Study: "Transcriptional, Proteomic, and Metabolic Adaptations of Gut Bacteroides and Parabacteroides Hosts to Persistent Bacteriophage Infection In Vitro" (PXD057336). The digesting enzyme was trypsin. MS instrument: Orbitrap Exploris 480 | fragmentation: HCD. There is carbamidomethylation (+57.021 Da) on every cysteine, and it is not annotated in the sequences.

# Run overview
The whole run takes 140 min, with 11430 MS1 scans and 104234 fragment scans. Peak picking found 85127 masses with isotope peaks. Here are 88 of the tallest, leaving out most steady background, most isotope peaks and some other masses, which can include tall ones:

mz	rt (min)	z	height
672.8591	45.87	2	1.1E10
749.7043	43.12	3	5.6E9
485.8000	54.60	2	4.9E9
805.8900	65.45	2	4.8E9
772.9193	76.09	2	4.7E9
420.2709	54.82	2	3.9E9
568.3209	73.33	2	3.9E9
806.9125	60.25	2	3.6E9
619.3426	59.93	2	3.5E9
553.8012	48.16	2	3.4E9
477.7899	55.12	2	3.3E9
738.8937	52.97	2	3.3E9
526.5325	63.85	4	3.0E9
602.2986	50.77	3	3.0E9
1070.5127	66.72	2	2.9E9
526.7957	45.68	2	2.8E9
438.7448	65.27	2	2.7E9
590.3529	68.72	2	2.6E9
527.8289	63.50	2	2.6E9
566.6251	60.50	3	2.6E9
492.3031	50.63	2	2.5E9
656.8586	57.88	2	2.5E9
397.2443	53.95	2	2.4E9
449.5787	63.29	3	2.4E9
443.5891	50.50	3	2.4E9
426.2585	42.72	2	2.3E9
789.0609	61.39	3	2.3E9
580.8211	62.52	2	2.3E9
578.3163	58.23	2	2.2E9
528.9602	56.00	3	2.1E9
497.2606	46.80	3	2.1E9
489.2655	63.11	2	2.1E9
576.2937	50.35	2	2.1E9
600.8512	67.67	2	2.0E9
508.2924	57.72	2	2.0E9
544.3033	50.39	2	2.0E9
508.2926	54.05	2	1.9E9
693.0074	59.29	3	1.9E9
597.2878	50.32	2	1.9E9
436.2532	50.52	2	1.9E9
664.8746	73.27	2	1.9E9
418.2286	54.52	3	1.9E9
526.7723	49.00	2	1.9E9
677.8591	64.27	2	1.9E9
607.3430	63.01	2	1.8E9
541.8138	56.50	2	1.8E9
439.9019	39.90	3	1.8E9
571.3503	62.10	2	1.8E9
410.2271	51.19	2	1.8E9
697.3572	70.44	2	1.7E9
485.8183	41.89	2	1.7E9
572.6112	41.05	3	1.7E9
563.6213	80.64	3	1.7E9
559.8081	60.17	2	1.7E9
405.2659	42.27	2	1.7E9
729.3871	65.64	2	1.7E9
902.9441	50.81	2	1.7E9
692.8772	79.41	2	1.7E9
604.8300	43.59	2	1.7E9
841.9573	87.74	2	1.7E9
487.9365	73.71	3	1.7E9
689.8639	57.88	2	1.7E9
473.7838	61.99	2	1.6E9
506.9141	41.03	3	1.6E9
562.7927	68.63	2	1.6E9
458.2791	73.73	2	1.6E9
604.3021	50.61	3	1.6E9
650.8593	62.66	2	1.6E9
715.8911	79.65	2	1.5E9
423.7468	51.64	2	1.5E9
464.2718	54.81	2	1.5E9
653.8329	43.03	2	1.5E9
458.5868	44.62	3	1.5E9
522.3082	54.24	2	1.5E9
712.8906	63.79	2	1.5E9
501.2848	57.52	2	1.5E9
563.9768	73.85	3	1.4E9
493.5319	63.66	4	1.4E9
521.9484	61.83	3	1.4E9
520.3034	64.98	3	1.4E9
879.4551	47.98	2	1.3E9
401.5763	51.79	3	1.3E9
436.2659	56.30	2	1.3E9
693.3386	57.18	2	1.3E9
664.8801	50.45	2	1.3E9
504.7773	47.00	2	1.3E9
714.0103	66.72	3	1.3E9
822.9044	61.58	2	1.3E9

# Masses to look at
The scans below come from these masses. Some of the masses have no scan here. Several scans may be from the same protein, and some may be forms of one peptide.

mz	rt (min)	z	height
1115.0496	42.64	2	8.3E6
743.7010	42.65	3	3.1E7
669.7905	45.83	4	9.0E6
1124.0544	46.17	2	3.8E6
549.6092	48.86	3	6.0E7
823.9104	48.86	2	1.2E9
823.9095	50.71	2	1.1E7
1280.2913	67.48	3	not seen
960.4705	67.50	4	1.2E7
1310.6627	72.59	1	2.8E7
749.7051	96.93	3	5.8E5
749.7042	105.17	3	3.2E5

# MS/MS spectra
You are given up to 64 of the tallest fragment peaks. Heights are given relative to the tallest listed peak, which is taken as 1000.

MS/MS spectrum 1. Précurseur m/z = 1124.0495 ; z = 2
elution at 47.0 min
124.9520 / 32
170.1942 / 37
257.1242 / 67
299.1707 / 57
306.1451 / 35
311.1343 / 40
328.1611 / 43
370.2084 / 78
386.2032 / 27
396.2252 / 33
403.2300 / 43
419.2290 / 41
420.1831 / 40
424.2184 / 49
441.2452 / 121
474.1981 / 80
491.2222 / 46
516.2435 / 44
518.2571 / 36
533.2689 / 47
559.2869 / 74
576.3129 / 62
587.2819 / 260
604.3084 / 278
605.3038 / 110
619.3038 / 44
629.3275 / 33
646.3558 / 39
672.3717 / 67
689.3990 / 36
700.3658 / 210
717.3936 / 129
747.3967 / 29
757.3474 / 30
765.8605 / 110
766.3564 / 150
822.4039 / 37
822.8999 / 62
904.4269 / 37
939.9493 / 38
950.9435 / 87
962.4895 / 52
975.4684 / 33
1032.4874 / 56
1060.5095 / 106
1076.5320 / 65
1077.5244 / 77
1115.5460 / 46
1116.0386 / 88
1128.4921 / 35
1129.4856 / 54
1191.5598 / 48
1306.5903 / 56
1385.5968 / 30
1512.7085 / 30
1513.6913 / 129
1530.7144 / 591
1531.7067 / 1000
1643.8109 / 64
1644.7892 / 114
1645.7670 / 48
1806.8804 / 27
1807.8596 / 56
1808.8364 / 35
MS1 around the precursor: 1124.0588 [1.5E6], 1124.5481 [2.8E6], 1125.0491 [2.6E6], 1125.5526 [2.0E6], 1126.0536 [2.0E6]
Likeliest peptide: LANAAYIPQNDNTNKTDQQK
Probability correct: 0.99
Alternative assignments: n/a
Protein: Cell surface protein (DWX27_23740, A0AAQ0LIL2, Bacteroides intestinalis)
Peak assignments: 403.2300 = y_3; 518.2571 = y_4; 619.3038 = y_5; 747.3967 = y_6; 962.4895 = y_8; 1076.5320 = y_9; 1191.5598 = y_10; 1530.7144 = y_13; 765.8605 = y_13 2+; 1643.8109 = y_14; 822.4039 = y_14 2+; 299.1707 = b_3; 370.2084 = b_4; 441.2452 = b_5; 604.3084 = b_6; 717.3936 = b_7; 386.2032 = y_3-NH3; 1512.7085 = y_13-H2O; 1513.6913 = y_13-NH3; 757.3474 = y_13-NH3 2+; 424.2184 = b_5-NH3; 587.2819 = b_6-NH3; 700.3658 = b_7-NH3; 576.3129 = a_6; 689.3990 = a_7; 1115.5460 = parent-NH3 2+; 257.1242 = internal-QQ; 306.1451 = internal-AAY; 328.1611 = internal-ANAA; 419.2290 = internal-AAYI; 766.3564 = y_13 2+ iso1; 822.8999 = y_14 2+ iso1; 1116.0386 = parent-NH3 2+ iso1; 1531.7067 = y_13 iso1

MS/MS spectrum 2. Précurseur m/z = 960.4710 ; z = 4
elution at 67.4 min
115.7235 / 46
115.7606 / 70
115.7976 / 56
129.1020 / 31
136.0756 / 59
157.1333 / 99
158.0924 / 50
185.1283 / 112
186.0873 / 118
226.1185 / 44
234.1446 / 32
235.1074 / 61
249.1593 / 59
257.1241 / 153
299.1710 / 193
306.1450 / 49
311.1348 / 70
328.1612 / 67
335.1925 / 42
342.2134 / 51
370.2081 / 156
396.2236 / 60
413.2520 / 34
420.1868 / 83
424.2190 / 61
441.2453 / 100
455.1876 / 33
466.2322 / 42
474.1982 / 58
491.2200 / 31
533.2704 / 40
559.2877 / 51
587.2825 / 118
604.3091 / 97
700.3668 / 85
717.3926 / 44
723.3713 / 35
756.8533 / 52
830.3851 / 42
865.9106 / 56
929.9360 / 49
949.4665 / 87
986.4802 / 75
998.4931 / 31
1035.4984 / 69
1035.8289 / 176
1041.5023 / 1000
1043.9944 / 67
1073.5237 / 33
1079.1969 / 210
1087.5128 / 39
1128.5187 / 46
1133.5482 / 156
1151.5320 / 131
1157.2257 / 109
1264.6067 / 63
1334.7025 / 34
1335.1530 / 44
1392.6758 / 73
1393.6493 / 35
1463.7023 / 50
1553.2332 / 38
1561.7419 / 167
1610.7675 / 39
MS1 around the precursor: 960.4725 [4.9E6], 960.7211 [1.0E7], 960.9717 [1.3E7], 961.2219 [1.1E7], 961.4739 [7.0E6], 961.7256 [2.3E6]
Against scan 1, the neutral mass is about 1591.77 Da heavier. Recurring here: that scan's b_3, b_4, b_5, b_6 and b_7. Shifted by that mass, divided by the ion's charge: scan 1's y_13 2+ to 1561.7419 (y_28 2+ here).
Likeliest peptide: LANAAYIPQNDNTNKTDQQKFAQIDSPESGIMTSK
Probability correct: 0.99
Alternative assignments: n/a
Protein: Cell surface protein (DWX27_23740, A0AAQ0LIL2, Bacteroides intestinalis)
Peak assignments: 234.1446 = y_2; 335.1925 = y_3; 466.2322 = y_4; 723.3713 = y_7; 949.4665 = y_9; 1151.5320 = y_11; 1264.6067 = y_12; 1392.6758 = y_13; 1463.7023 = y_14; 1610.7675 = y_15; 1561.7419 = y_28 2+; 1041.5023 = y_28 3+; 1079.1969 = y_29 3+; 1133.5482 = y_30 3+; 1157.2257 = y_31 3+; 185.1283 = b_2; 299.1710 = b_3; 370.2081 = b_4; 441.2453 = b_5; 604.3091 = b_6; 717.3926 = b_7; 1087.5128 = b_30 3+; 129.1020 = y_1-H2O; 1553.2332 = y_28-NH3 2+; 424.2190 = b_5-NH3; 587.2825 = b_6-NH3; 700.3668 = b_7-NH3; 157.1333 = a_2; 342.2134 = a_4; 413.2520 = a_5; 158.0924 = internal-AN-CO; 186.0873 = internal-AN; 226.1185 = internal-PQ; 235.1074 = internal-AY; 257.1241 = internal-QQ; 306.1450 = internal-AAY; 328.1612 = internal-ANAA; 420.1868 = internal-NAAY; 455.1876 = internal-PQND; 136.0756 = immonium Y

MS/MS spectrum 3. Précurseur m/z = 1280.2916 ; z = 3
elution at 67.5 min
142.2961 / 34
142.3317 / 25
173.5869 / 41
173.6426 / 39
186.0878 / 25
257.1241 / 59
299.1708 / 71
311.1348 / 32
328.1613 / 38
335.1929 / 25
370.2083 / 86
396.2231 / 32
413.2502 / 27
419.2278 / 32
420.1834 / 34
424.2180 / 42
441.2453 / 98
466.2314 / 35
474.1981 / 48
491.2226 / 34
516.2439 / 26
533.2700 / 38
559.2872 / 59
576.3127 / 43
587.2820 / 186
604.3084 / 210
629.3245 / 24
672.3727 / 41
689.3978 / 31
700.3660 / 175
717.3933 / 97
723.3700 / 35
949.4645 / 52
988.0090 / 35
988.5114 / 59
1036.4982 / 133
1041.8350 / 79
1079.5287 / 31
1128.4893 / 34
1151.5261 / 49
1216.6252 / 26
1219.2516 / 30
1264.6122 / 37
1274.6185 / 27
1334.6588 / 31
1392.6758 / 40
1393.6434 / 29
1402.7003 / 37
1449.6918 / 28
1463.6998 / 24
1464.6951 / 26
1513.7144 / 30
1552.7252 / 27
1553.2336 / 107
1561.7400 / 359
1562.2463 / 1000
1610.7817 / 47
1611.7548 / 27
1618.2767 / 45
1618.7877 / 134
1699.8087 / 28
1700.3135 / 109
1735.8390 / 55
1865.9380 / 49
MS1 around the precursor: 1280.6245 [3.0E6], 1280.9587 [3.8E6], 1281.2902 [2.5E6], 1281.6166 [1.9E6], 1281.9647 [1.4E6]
Same neutral mass as scan 2, in a different charge state and at about the same time. Recurring here: scan 2's y_7, y_9, y_11, y_12, y_13, y_14, y_15 and y_28 2+.
Likeliest peptide: LANAAYIPQNDNTNKTDQQKFAQIDSPESGIMTSK
Probability correct: 0.90
Alternative assignments: n/a
Protein: Cell surface protein (DWX27_23740, A0AAQ0LIL2, Bacteroides intestinalis)
Peak assignments: 335.1929 = y_3; 466.2314 = y_4; 723.3700 = y_7; 949.4645 = y_9; 1036.4982 = y_10; 1151.5261 = y_11; 1264.6122 = y_12; 1392.6758 = y_13; 1463.6998 = y_14; 1610.7817 = y_15; 1334.6588 = y_24 2+; 1561.7400 = y_28 2+; 1618.2767 = y_29 2+; 1699.8087 = y_30 2+; 299.1708 = b_3; 370.2083 = b_4; 441.2453 = b_5; 604.3084 = b_6; 717.3933 = b_7; 1552.7252 = y_28-H2O 2+; 1553.2336 = y_28-NH3 2+; 424.2180 = b_5-NH3; 587.2820 = b_6-NH3; 700.3660 = b_7-NH3; 413.2502 = a_5; 576.3127 = a_6; 689.3978 = a_7; 1274.6185 = parent-NH3 3+; 186.0878 = internal-AN; 257.1241 = internal-QQ; 328.1613 = internal-ANAA; 419.2278 = internal-AAYI; 1464.6951 = y_14 iso1; 1562.2463 = y_28 2+ iso1; 1618.7877 = y_29 2+ iso1

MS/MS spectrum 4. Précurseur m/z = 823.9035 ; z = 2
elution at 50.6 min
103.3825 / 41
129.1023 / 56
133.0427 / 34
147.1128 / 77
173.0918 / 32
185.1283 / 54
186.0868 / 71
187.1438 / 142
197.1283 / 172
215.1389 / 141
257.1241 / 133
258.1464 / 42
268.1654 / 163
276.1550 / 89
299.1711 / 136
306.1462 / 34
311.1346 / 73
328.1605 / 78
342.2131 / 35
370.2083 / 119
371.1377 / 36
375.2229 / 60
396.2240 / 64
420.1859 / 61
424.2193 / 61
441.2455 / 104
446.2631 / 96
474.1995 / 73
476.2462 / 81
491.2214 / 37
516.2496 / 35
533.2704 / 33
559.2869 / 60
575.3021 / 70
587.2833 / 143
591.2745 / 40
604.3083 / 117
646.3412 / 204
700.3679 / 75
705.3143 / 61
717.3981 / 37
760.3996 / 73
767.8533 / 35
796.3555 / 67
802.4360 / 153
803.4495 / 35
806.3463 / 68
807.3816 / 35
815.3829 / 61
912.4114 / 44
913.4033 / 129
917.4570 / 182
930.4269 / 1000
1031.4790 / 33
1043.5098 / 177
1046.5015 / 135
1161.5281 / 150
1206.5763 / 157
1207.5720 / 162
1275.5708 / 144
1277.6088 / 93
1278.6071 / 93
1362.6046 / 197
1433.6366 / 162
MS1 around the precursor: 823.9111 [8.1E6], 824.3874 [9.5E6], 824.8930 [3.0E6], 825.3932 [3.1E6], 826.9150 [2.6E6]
Against scan 1, the neutral mass is about 600.29 Da lighter. Shared peaks include scan 1's b_3, b_4, b_5, b_6 and b_7. Shifted by that mass: scan 1's y_9 to 476.2462 (y_4 here), y_10 to 591.2745 (y_5 here), y_13 to 930.4269 (y_8 here), y_14 to 1043.5098 (y_9 here).
Likeliest peptide: LANAAYIPQNDNTNK
Probability correct: 0.90
Alternative assignments: n/a
Protein: Cell surface protein (DWX27_23740, A0AAQ0LIL2, Bacteroides intestinalis)
Peak assignments: 147.1128 = y_1; 476.2462 = y_4; 591.2745 = y_5; 705.3143 = y_6; 930.4269 = y_8; 1043.5098 = y_9; 1206.5763 = y_10; 1277.6088 = y_11; 185.1283 = b_2; 299.1711 = b_3; 370.2083 = b_4; 441.2455 = b_5; 604.3083 = b_6; 717.3981 = b_7; 129.1023 = y_1-H2O; 912.4114 = y_8-H2O; 913.4033 = y_8-NH3; 424.2193 = b_5-NH3; 587.2833 = b_6-NH3; 700.3679 = b_7-NH3; 342.2131 = a_4; 186.0868 = internal-AN; 257.1241 = internal-ANA; 306.1462 = internal-AAY; 328.1605 = internal-ANAA; 420.1859 = internal-NAAY; 1207.5720 = y_10 iso1; 1278.6071 = y_11 iso1
Likely co-fragmented peptide: ITASNDEDGVAEAVEK [z=2] - 215.1389 = b_2; 276.1550 = y_2; 375.2229 = y_3; 446.2631 = y_4; 575.3021 = y_5; 646.3412 = y_6; 917.4570 = y_9; 1046.5015 = y_10; 1161.5281 = y_11; 1275.5708 = y_12; 1362.6046 = y_13; 1433.6366 = y_14

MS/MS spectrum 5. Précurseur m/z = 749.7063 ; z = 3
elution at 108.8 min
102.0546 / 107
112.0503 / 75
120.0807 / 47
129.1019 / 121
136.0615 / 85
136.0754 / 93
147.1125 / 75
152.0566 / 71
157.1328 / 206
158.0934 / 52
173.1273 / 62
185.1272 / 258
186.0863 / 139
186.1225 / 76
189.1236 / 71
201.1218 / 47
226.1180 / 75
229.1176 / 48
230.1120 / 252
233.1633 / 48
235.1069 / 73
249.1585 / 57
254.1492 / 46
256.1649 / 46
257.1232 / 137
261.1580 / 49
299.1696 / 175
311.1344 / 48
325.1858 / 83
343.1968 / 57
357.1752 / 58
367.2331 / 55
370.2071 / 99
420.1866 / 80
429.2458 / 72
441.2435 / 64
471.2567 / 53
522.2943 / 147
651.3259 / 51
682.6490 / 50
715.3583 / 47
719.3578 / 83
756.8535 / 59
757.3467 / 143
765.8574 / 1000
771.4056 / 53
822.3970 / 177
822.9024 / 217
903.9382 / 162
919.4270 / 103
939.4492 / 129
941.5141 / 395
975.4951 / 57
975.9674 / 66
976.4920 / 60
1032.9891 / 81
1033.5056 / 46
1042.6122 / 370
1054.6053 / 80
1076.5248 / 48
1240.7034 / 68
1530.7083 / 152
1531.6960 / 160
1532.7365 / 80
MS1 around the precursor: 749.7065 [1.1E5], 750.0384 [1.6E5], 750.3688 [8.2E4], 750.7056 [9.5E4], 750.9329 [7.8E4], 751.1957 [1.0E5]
Same neutral mass as scan 1, at another charge, but 62 min later. The peaks in common include scan 1's b_3, b_4, b_5, y_9, y_13, y_13 2+ and y_14 2+.
Likeliest peptide: LANAAYIPQNDNTNKTDQQK
Probability correct: 0.90
Alternative assignments: n/a
Protein: Cell surface protein (DWX27_23740, A0AAQ0LIL2, Bacteroides intestinalis)
Peak assignments: 147.1125 = y_1; 1076.5248 = y_9; 1530.7083 = y_13; 765.8574 = y_13 2+; 822.3970 = y_14 2+; 903.9382 = y_15 2+; 939.4492 = y_16 2+; 185.1272 = b_2; 299.1696 = b_3; 370.2071 = b_4; 441.2435 = b_5; 129.1019 = y_1-H2O; 756.8535 = y_13-H2O 2+; 757.3467 = y_13-NH3 2+; 157.1328 = a_2; 257.1232 = internal-ANA; 420.1866 = internal-NAAY; 136.0754 = immonium Y; 822.9024 = y_14 2+ iso1

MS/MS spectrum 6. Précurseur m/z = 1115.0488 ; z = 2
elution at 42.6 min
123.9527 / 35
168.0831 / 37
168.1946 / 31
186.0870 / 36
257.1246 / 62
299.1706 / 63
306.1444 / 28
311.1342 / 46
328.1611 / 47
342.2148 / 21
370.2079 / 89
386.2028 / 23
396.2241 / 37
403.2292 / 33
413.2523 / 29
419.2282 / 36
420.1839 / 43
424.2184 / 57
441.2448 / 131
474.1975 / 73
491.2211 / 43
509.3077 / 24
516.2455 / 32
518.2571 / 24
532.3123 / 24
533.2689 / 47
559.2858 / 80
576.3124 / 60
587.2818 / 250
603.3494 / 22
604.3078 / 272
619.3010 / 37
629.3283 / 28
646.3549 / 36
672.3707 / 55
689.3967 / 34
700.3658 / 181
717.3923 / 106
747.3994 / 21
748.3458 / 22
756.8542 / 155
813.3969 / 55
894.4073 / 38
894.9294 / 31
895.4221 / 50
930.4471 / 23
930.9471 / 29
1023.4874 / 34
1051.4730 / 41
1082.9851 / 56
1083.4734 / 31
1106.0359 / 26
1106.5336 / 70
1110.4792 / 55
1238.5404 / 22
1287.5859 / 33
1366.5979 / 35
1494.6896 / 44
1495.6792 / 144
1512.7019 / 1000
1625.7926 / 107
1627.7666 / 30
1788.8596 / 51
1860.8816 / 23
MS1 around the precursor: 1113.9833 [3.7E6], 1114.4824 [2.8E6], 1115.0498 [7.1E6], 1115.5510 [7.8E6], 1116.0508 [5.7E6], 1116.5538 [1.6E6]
Likeliest peptide: LANAAYIPQND(-18.01)NTNKTDQQK
Probability correct: 0.50
Alternative assignments: LANAAYIPQNDNT(-18.01)NKTDQQK (0.30)
These differ only in where the modification sits.
Protein: Cell surface protein (DWX27_23740, A0AAQ0LIL2, Bacteroides intestinalis), if the peptide is right
Peak assignments, taking the likeliest candidate: 403.2292 = y_3; 518.2571 = y_4; 619.3010 = y_5; 747.3994 = y_6; 587.2818 = y_10 2+; 1287.5859 = y_11; 1512.7019 = y_13; 756.8542 = y_13 2+; 1625.7926 = y_14; 813.3969 = y_14 2+; 1788.8596 = y_15; 894.9294 = y_15 2+; 930.4471 = y_16 2+; 299.1706 = b_3; 370.2079 = b_4; 441.2448 = b_5; 604.3078 = b_6; 717.3923 = b_7; 386.2028 = y_3-NH3; 1494.6896 = y_13-H2O; 1495.6792 = y_13-NH3; 748.3458 = y_13-NH3 2+; 424.2184 = b_5-NH3; 700.3658 = b_7-NH3; 342.2148 = a_4; 413.2523 = a_5; 576.3124 = a_6; 689.3967 = a_7; 1106.0359 = parent-H2O 2+; 1106.5336 = parent-NH3 2+; 186.0870 = internal-AN; 257.1246 = internal-QQ; 306.1444 = internal-AAY; 328.1611 = internal-ANAA; 419.2282 = internal-AAYI; 420.1839 = internal-NAAY; 930.9471 = y_16 2+ iso1

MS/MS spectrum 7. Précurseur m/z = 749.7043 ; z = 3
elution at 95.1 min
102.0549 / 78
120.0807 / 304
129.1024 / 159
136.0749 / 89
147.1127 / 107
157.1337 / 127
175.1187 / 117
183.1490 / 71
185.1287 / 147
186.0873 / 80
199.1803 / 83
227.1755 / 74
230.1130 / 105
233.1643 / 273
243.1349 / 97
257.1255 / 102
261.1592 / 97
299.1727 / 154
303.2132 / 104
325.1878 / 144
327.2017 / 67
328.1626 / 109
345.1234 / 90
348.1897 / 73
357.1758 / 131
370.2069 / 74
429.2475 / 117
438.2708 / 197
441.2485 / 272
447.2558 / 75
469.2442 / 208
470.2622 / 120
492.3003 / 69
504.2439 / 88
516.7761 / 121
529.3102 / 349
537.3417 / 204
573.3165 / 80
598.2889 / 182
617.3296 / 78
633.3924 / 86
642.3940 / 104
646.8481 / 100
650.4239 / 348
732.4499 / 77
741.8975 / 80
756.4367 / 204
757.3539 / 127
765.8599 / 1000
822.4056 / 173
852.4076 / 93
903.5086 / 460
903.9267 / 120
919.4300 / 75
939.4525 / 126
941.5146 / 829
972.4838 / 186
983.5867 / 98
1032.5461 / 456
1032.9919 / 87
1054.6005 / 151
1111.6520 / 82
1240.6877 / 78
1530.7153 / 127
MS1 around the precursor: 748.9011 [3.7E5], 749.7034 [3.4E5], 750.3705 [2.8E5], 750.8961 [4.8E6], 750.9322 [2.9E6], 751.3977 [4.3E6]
The same precursor as scan 5, but 14 min earlier. Shared peaks include that scan's b_4, b_5, y_1, y_13, y_13 2+, y_14 2+, y_15 2+ and y_16 2+.
Likeliest peptide: LANAAYIPQNDNTNKTDQQK
Probability correct: 0.90
Alternative assignments: n/a
Protein: Cell surface protein (DWX27_23740, A0AAQ0LIL2, Bacteroides intestinalis)
Peak assignments: 147.1127 = y_1; 1530.7153 = y_13; 765.8599 = y_13 2+; 822.4056 = y_14 2+; 903.9267 = y_15 2+; 939.4525 = y_16 2+; 185.1287 = b_2; 299.1727 = b_3; 370.2069 = b_4; 441.2485 = b_5; 129.1024 = y_1-H2O; 757.3539 = y_13-NH3 2+; 157.1337 = a_2; 257.1255 = internal-ANA; 328.1626 = internal-ANAA; 348.1897 = internal-AYI; 136.0749 = immonium Y

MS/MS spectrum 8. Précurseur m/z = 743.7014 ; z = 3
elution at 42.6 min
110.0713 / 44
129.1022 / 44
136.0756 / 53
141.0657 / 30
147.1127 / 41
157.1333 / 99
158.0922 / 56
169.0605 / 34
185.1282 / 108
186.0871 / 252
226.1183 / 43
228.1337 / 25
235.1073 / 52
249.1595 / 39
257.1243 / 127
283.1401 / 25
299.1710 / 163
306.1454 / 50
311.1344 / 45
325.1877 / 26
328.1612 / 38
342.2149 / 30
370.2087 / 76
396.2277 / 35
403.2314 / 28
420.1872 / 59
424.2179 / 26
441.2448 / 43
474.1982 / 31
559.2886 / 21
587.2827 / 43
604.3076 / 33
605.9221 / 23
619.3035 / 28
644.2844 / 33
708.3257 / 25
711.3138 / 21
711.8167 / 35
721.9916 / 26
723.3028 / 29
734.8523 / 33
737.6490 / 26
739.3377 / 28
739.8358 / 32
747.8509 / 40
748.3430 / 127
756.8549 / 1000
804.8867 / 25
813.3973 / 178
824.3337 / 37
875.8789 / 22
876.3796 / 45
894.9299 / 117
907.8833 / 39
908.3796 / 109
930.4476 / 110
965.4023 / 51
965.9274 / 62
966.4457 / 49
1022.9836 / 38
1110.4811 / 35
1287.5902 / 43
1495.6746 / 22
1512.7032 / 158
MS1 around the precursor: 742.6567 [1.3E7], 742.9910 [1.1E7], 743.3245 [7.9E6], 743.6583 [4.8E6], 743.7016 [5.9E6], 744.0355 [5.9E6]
Against scan 1, this peptide measures about 18.00 Da lighter. Recurring here: scan 1's b_3, b_4, b_5, b_6, y_3 and y_5. Moved by the same mass, divided by the ion's charge: that scan's y_13 to 1512.7032, y_13 2+ to 756.8549, y_14 2+ to 813.3973.
Likeliest peptide: LANAAYIPQND(-18.01)NTNKTDQQK
Probability correct: 0.50
Alternative assignments: LANAAYIPQNDNT(-18.01)NKTDQQK (0.30)
These differ only in where the modification sits.
Protein: Cell surface protein (DWX27_23740, A0AAQ0LIL2, Bacteroides intestinalis)
Peak assignments, taking the likeliest candidate: 147.1127 = y_1; 403.2314 = y_3; 619.3035 = y_5; 587.2827 = y_10 2+; 1287.5902 = y_11; 708.3257 = y_12 2+; 1512.7032 = y_13; 756.8549 = y_13 2+; 813.3973 = y_14 2+; 894.9299 = y_15 2+; 930.4476 = y_16 2+; 1022.9836 = y_18 2+; 185.1282 = b_2; 299.1710 = b_3; 370.2087 = b_4; 441.2448 = b_5; 604.3076 = b_6; 129.1022 = y_1-H2O; 1495.6746 = y_13-NH3; 747.8509 = y_13-H2O 2+; 748.3430 = y_13-NH3 2+; 804.8867 = y_14-NH3 2+; 424.2179 = b_5-NH3; 157.1333 = a_2; 342.2149 = a_4; 158.0922 = internal-AN-CO; 186.0871 = internal-AN; 226.1183 = internal-PQ; 235.1073 = internal-AY; 257.1243 = internal-QQ; 306.1454 = internal-AAY; 328.1612 = internal-ANAA; 420.1872 = internal-NAAY; 136.0756 = immonium Y

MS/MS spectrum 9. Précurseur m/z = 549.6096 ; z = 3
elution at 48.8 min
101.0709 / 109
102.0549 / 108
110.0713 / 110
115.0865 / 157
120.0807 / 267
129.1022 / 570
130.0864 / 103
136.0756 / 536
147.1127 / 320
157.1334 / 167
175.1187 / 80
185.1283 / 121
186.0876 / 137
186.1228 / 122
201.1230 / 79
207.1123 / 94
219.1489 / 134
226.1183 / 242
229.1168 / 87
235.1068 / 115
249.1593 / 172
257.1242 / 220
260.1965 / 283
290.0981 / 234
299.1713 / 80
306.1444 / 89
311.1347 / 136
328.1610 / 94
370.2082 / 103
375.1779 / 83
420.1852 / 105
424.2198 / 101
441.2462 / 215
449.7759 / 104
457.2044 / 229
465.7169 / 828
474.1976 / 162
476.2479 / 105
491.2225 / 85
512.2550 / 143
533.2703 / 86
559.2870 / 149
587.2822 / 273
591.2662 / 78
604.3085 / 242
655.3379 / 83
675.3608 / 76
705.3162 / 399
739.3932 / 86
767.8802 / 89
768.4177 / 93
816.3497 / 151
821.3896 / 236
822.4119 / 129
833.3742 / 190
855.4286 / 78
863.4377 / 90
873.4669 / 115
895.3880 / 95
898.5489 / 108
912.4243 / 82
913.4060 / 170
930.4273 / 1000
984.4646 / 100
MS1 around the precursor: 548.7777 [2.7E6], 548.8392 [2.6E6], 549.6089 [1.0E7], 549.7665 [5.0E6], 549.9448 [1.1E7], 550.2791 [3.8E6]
The same neutral mass as scan 4, in a different charge state, but 2 min earlier. Shared peaks include that scan's b_3, b_4, b_5, b_6, y_1, y_4, y_6 and y_8.
Likeliest peptide: LANAAYIPQNDNTNK
Probability correct: 0.99
Alternative assignments: n/a
Protein: Cell surface protein (DWX27_23740, A0AAQ0LIL2, Bacteroides intestinalis)
Peak assignments: 147.1127 = y_1; 476.2479 = y_4; 705.3162 = y_6; 833.3742 = y_7; 930.4273 = y_8; 465.7169 = y_8 2+; 185.1283 = b_2; 299.1713 = b_3; 370.2082 = b_4; 441.2462 = b_5; 604.3085 = b_6; 129.1022 = y_1-H2O; 130.0864 = y_1-NH3; 816.3497 = y_7-NH3; 912.4243 = y_8-H2O; 913.4060 = y_8-NH3; 457.2044 = y_8-NH3 2+; 424.2198 = b_5-NH3; 587.2822 = b_6-NH3; 157.1334 = a_2; 186.0876 = internal-AN; 207.1123 = internal-AY-CO; 226.1183 = internal-PQ; 235.1068 = internal-AY; 257.1242 = internal-ANA; 306.1444 = internal-AAY; 328.1610 = internal-ANAA; 420.1852 = internal-NAAY; 101.0709 = immonium Q; 136.0756 = immonium Y

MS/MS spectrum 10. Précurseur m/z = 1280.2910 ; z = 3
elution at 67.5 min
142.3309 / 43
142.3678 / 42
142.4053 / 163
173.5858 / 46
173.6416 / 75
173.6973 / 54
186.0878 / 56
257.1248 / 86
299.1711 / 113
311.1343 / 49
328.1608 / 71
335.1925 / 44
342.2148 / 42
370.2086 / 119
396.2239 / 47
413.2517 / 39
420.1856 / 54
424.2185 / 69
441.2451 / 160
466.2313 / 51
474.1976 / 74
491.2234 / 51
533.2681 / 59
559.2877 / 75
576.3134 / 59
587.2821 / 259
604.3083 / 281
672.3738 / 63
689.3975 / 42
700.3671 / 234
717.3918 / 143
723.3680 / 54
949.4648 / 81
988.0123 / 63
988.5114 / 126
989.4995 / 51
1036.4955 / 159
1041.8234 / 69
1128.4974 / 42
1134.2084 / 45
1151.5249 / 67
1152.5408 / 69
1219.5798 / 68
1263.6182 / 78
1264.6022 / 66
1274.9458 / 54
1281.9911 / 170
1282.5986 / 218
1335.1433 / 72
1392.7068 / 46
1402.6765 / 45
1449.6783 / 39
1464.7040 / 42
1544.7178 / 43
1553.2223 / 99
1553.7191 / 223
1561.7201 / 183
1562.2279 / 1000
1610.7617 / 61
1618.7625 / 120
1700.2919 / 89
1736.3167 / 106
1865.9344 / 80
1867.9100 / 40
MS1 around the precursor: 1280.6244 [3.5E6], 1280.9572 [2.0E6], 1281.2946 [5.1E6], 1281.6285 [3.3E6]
Same precursor as scan 3 and at about the same time. The peaks in common include that scan's y_3, y_4, y_7, y_9, y_10, y_11, y_12 and y_15.
Likeliest peptide: LANAAYIPQNDNTNKTDQQKFAQIDSPESGIMTSK
Probability correct: 0.90
Alternative assignments: n/a
Protein: Cell surface protein (DWX27_23740, A0AAQ0LIL2, Bacteroides intestinalis)
Peak assignments: 335.1925 = y_3; 466.2313 = y_4; 723.3680 = y_7; 949.4648 = y_9; 1036.4955 = y_10; 1151.5249 = y_11; 1264.6022 = y_12; 1610.7617 = y_15; 299.1711 = b_3; 370.2086 = b_4; 441.2451 = b_5; 604.3083 = b_6; 717.3918 = b_7; 1553.2223 = y_28-NH3 2+; 424.2185 = b_5-NH3; 587.2821 = b_6-NH3; 700.3671 = b_7-NH3; 342.2148 = a_4; 413.2517 = a_5; 576.3134 = a_6; 689.3975 = a_7; 257.1248 = internal-ANA; 328.1608 = internal-ANAA; 420.1856 = internal-NAAY; 1553.7191 = y_28-NH3 2+ iso1

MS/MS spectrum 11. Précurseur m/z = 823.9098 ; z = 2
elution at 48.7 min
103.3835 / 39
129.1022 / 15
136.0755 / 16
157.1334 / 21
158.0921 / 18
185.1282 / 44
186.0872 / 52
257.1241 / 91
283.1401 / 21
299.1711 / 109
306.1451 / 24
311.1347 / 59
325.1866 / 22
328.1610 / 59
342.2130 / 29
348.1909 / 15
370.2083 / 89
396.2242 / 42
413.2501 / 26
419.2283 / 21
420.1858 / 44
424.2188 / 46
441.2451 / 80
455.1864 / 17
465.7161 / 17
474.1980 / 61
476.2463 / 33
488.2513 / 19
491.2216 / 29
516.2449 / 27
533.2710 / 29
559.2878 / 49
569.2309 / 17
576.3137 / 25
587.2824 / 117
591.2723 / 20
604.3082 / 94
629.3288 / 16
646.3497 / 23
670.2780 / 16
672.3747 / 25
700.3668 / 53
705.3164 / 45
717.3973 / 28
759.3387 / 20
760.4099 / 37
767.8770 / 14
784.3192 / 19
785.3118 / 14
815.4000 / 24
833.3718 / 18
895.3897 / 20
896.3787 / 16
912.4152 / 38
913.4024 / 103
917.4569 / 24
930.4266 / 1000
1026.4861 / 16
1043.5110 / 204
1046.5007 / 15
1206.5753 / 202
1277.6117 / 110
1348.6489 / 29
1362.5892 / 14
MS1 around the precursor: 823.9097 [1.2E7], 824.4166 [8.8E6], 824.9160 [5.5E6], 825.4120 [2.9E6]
Same neutral mass as scan 9, in a different charge state and at about the same time. The peaks in common include that scan's b_4, b_5, b_6, y_4, y_6, y_7, y_8 and y_8 2+.
Likeliest peptide: LANAAYIPQNDNTNK
Probability correct: 0.99
Alternative assignments: n/a
Protein: Cell surface protein (DWX27_23740, A0AAQ0LIL2, Bacteroides intestinalis)
Peak assignments: 476.2463 = y_4; 591.2723 = y_5; 705.3164 = y_6; 833.3718 = y_7; 930.4266 = y_8; 465.7161 = y_8 2+; 1043.5110 = y_9; 1206.5753 = y_10; 1277.6117 = y_11; 1348.6489 = y_12; 185.1282 = b_2; 299.1711 = b_3; 370.2083 = b_4; 441.2451 = b_5; 604.3082 = b_6; 717.3973 = b_7; 129.1022 = y_1-H2O; 912.4152 = y_8-H2O; 913.4024 = y_8-NH3; 1026.4861 = y_9-NH3; 424.2188 = b_5-NH3; 587.2824 = b_6-NH3; 700.3668 = b_7-NH3; 157.1334 = a_2; 342.2130 = a_4; 413.2501 = a_5; 576.3137 = a_6; 815.4000 = parent-NH3 2+; 158.0921 = internal-AN-CO; 186.0872 = internal-AN; 257.1241 = internal-ANA; 306.1451 = internal-AAY; 328.1610 = internal-ANAA; 348.1909 = internal-AYI; 419.2283 = internal-AAYI; 420.1858 = internal-NAAY; 455.1864 = internal-PQND; 569.2309 = internal-PQNDN; 670.2780 = internal-PQNDNT; 136.0755 = immonium Y

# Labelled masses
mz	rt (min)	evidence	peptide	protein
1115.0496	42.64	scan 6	LANAAYIPQND(-18.01)NTNKTDQQK (only a guess)	Cell surface protein (A0AAQ0LIL2), if the peptide is right
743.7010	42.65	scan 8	LANAAYIPQND(-18.01)NTNKTDQQK (site uncertain)	Cell surface protein (A0AAQ0LIL2)
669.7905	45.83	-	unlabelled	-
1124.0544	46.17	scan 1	LANAAYIPQNDNTNKTDQQK	Cell surface protein (A0AAQ0LIL2)
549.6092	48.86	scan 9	LANAAYIPQNDNTNK	Cell surface protein (A0AAQ0LIL2)
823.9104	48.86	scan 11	LANAAYIPQNDNTNK	Cell surface protein (A0AAQ0LIL2)
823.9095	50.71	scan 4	LANAAYIPQNDNTNK	Cell surface protein (A0AAQ0LIL2)
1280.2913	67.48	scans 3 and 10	LANAAYIPQNDNTNKTDQQKFAQIDSPESGIMTSK	Cell surface protein (A0AAQ0LIL2)
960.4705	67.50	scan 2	LANAAYIPQNDNTNKTDQQKFAQIDSPESGIMTSK	Cell surface protein (A0AAQ0LIL2)
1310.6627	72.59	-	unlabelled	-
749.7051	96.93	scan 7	LANAAYIPQNDNTNKTDQQK	Cell surface protein (A0AAQ0LIL2)
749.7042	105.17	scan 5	LANAAYIPQNDNTNKTDQQK	Cell surface protein (A0AAQ0LIL2)

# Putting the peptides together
- Scans 1, 2, 3, 4, 5, 7, 8, 9, 10 and 11: 3 peptides of Cell surface protein (DWX27_23740, A0AAQ0LIL2, Bacteroides intestinalis). These scans cover residues 454-488 of its 1050 residues. Scan 6 may belong here too.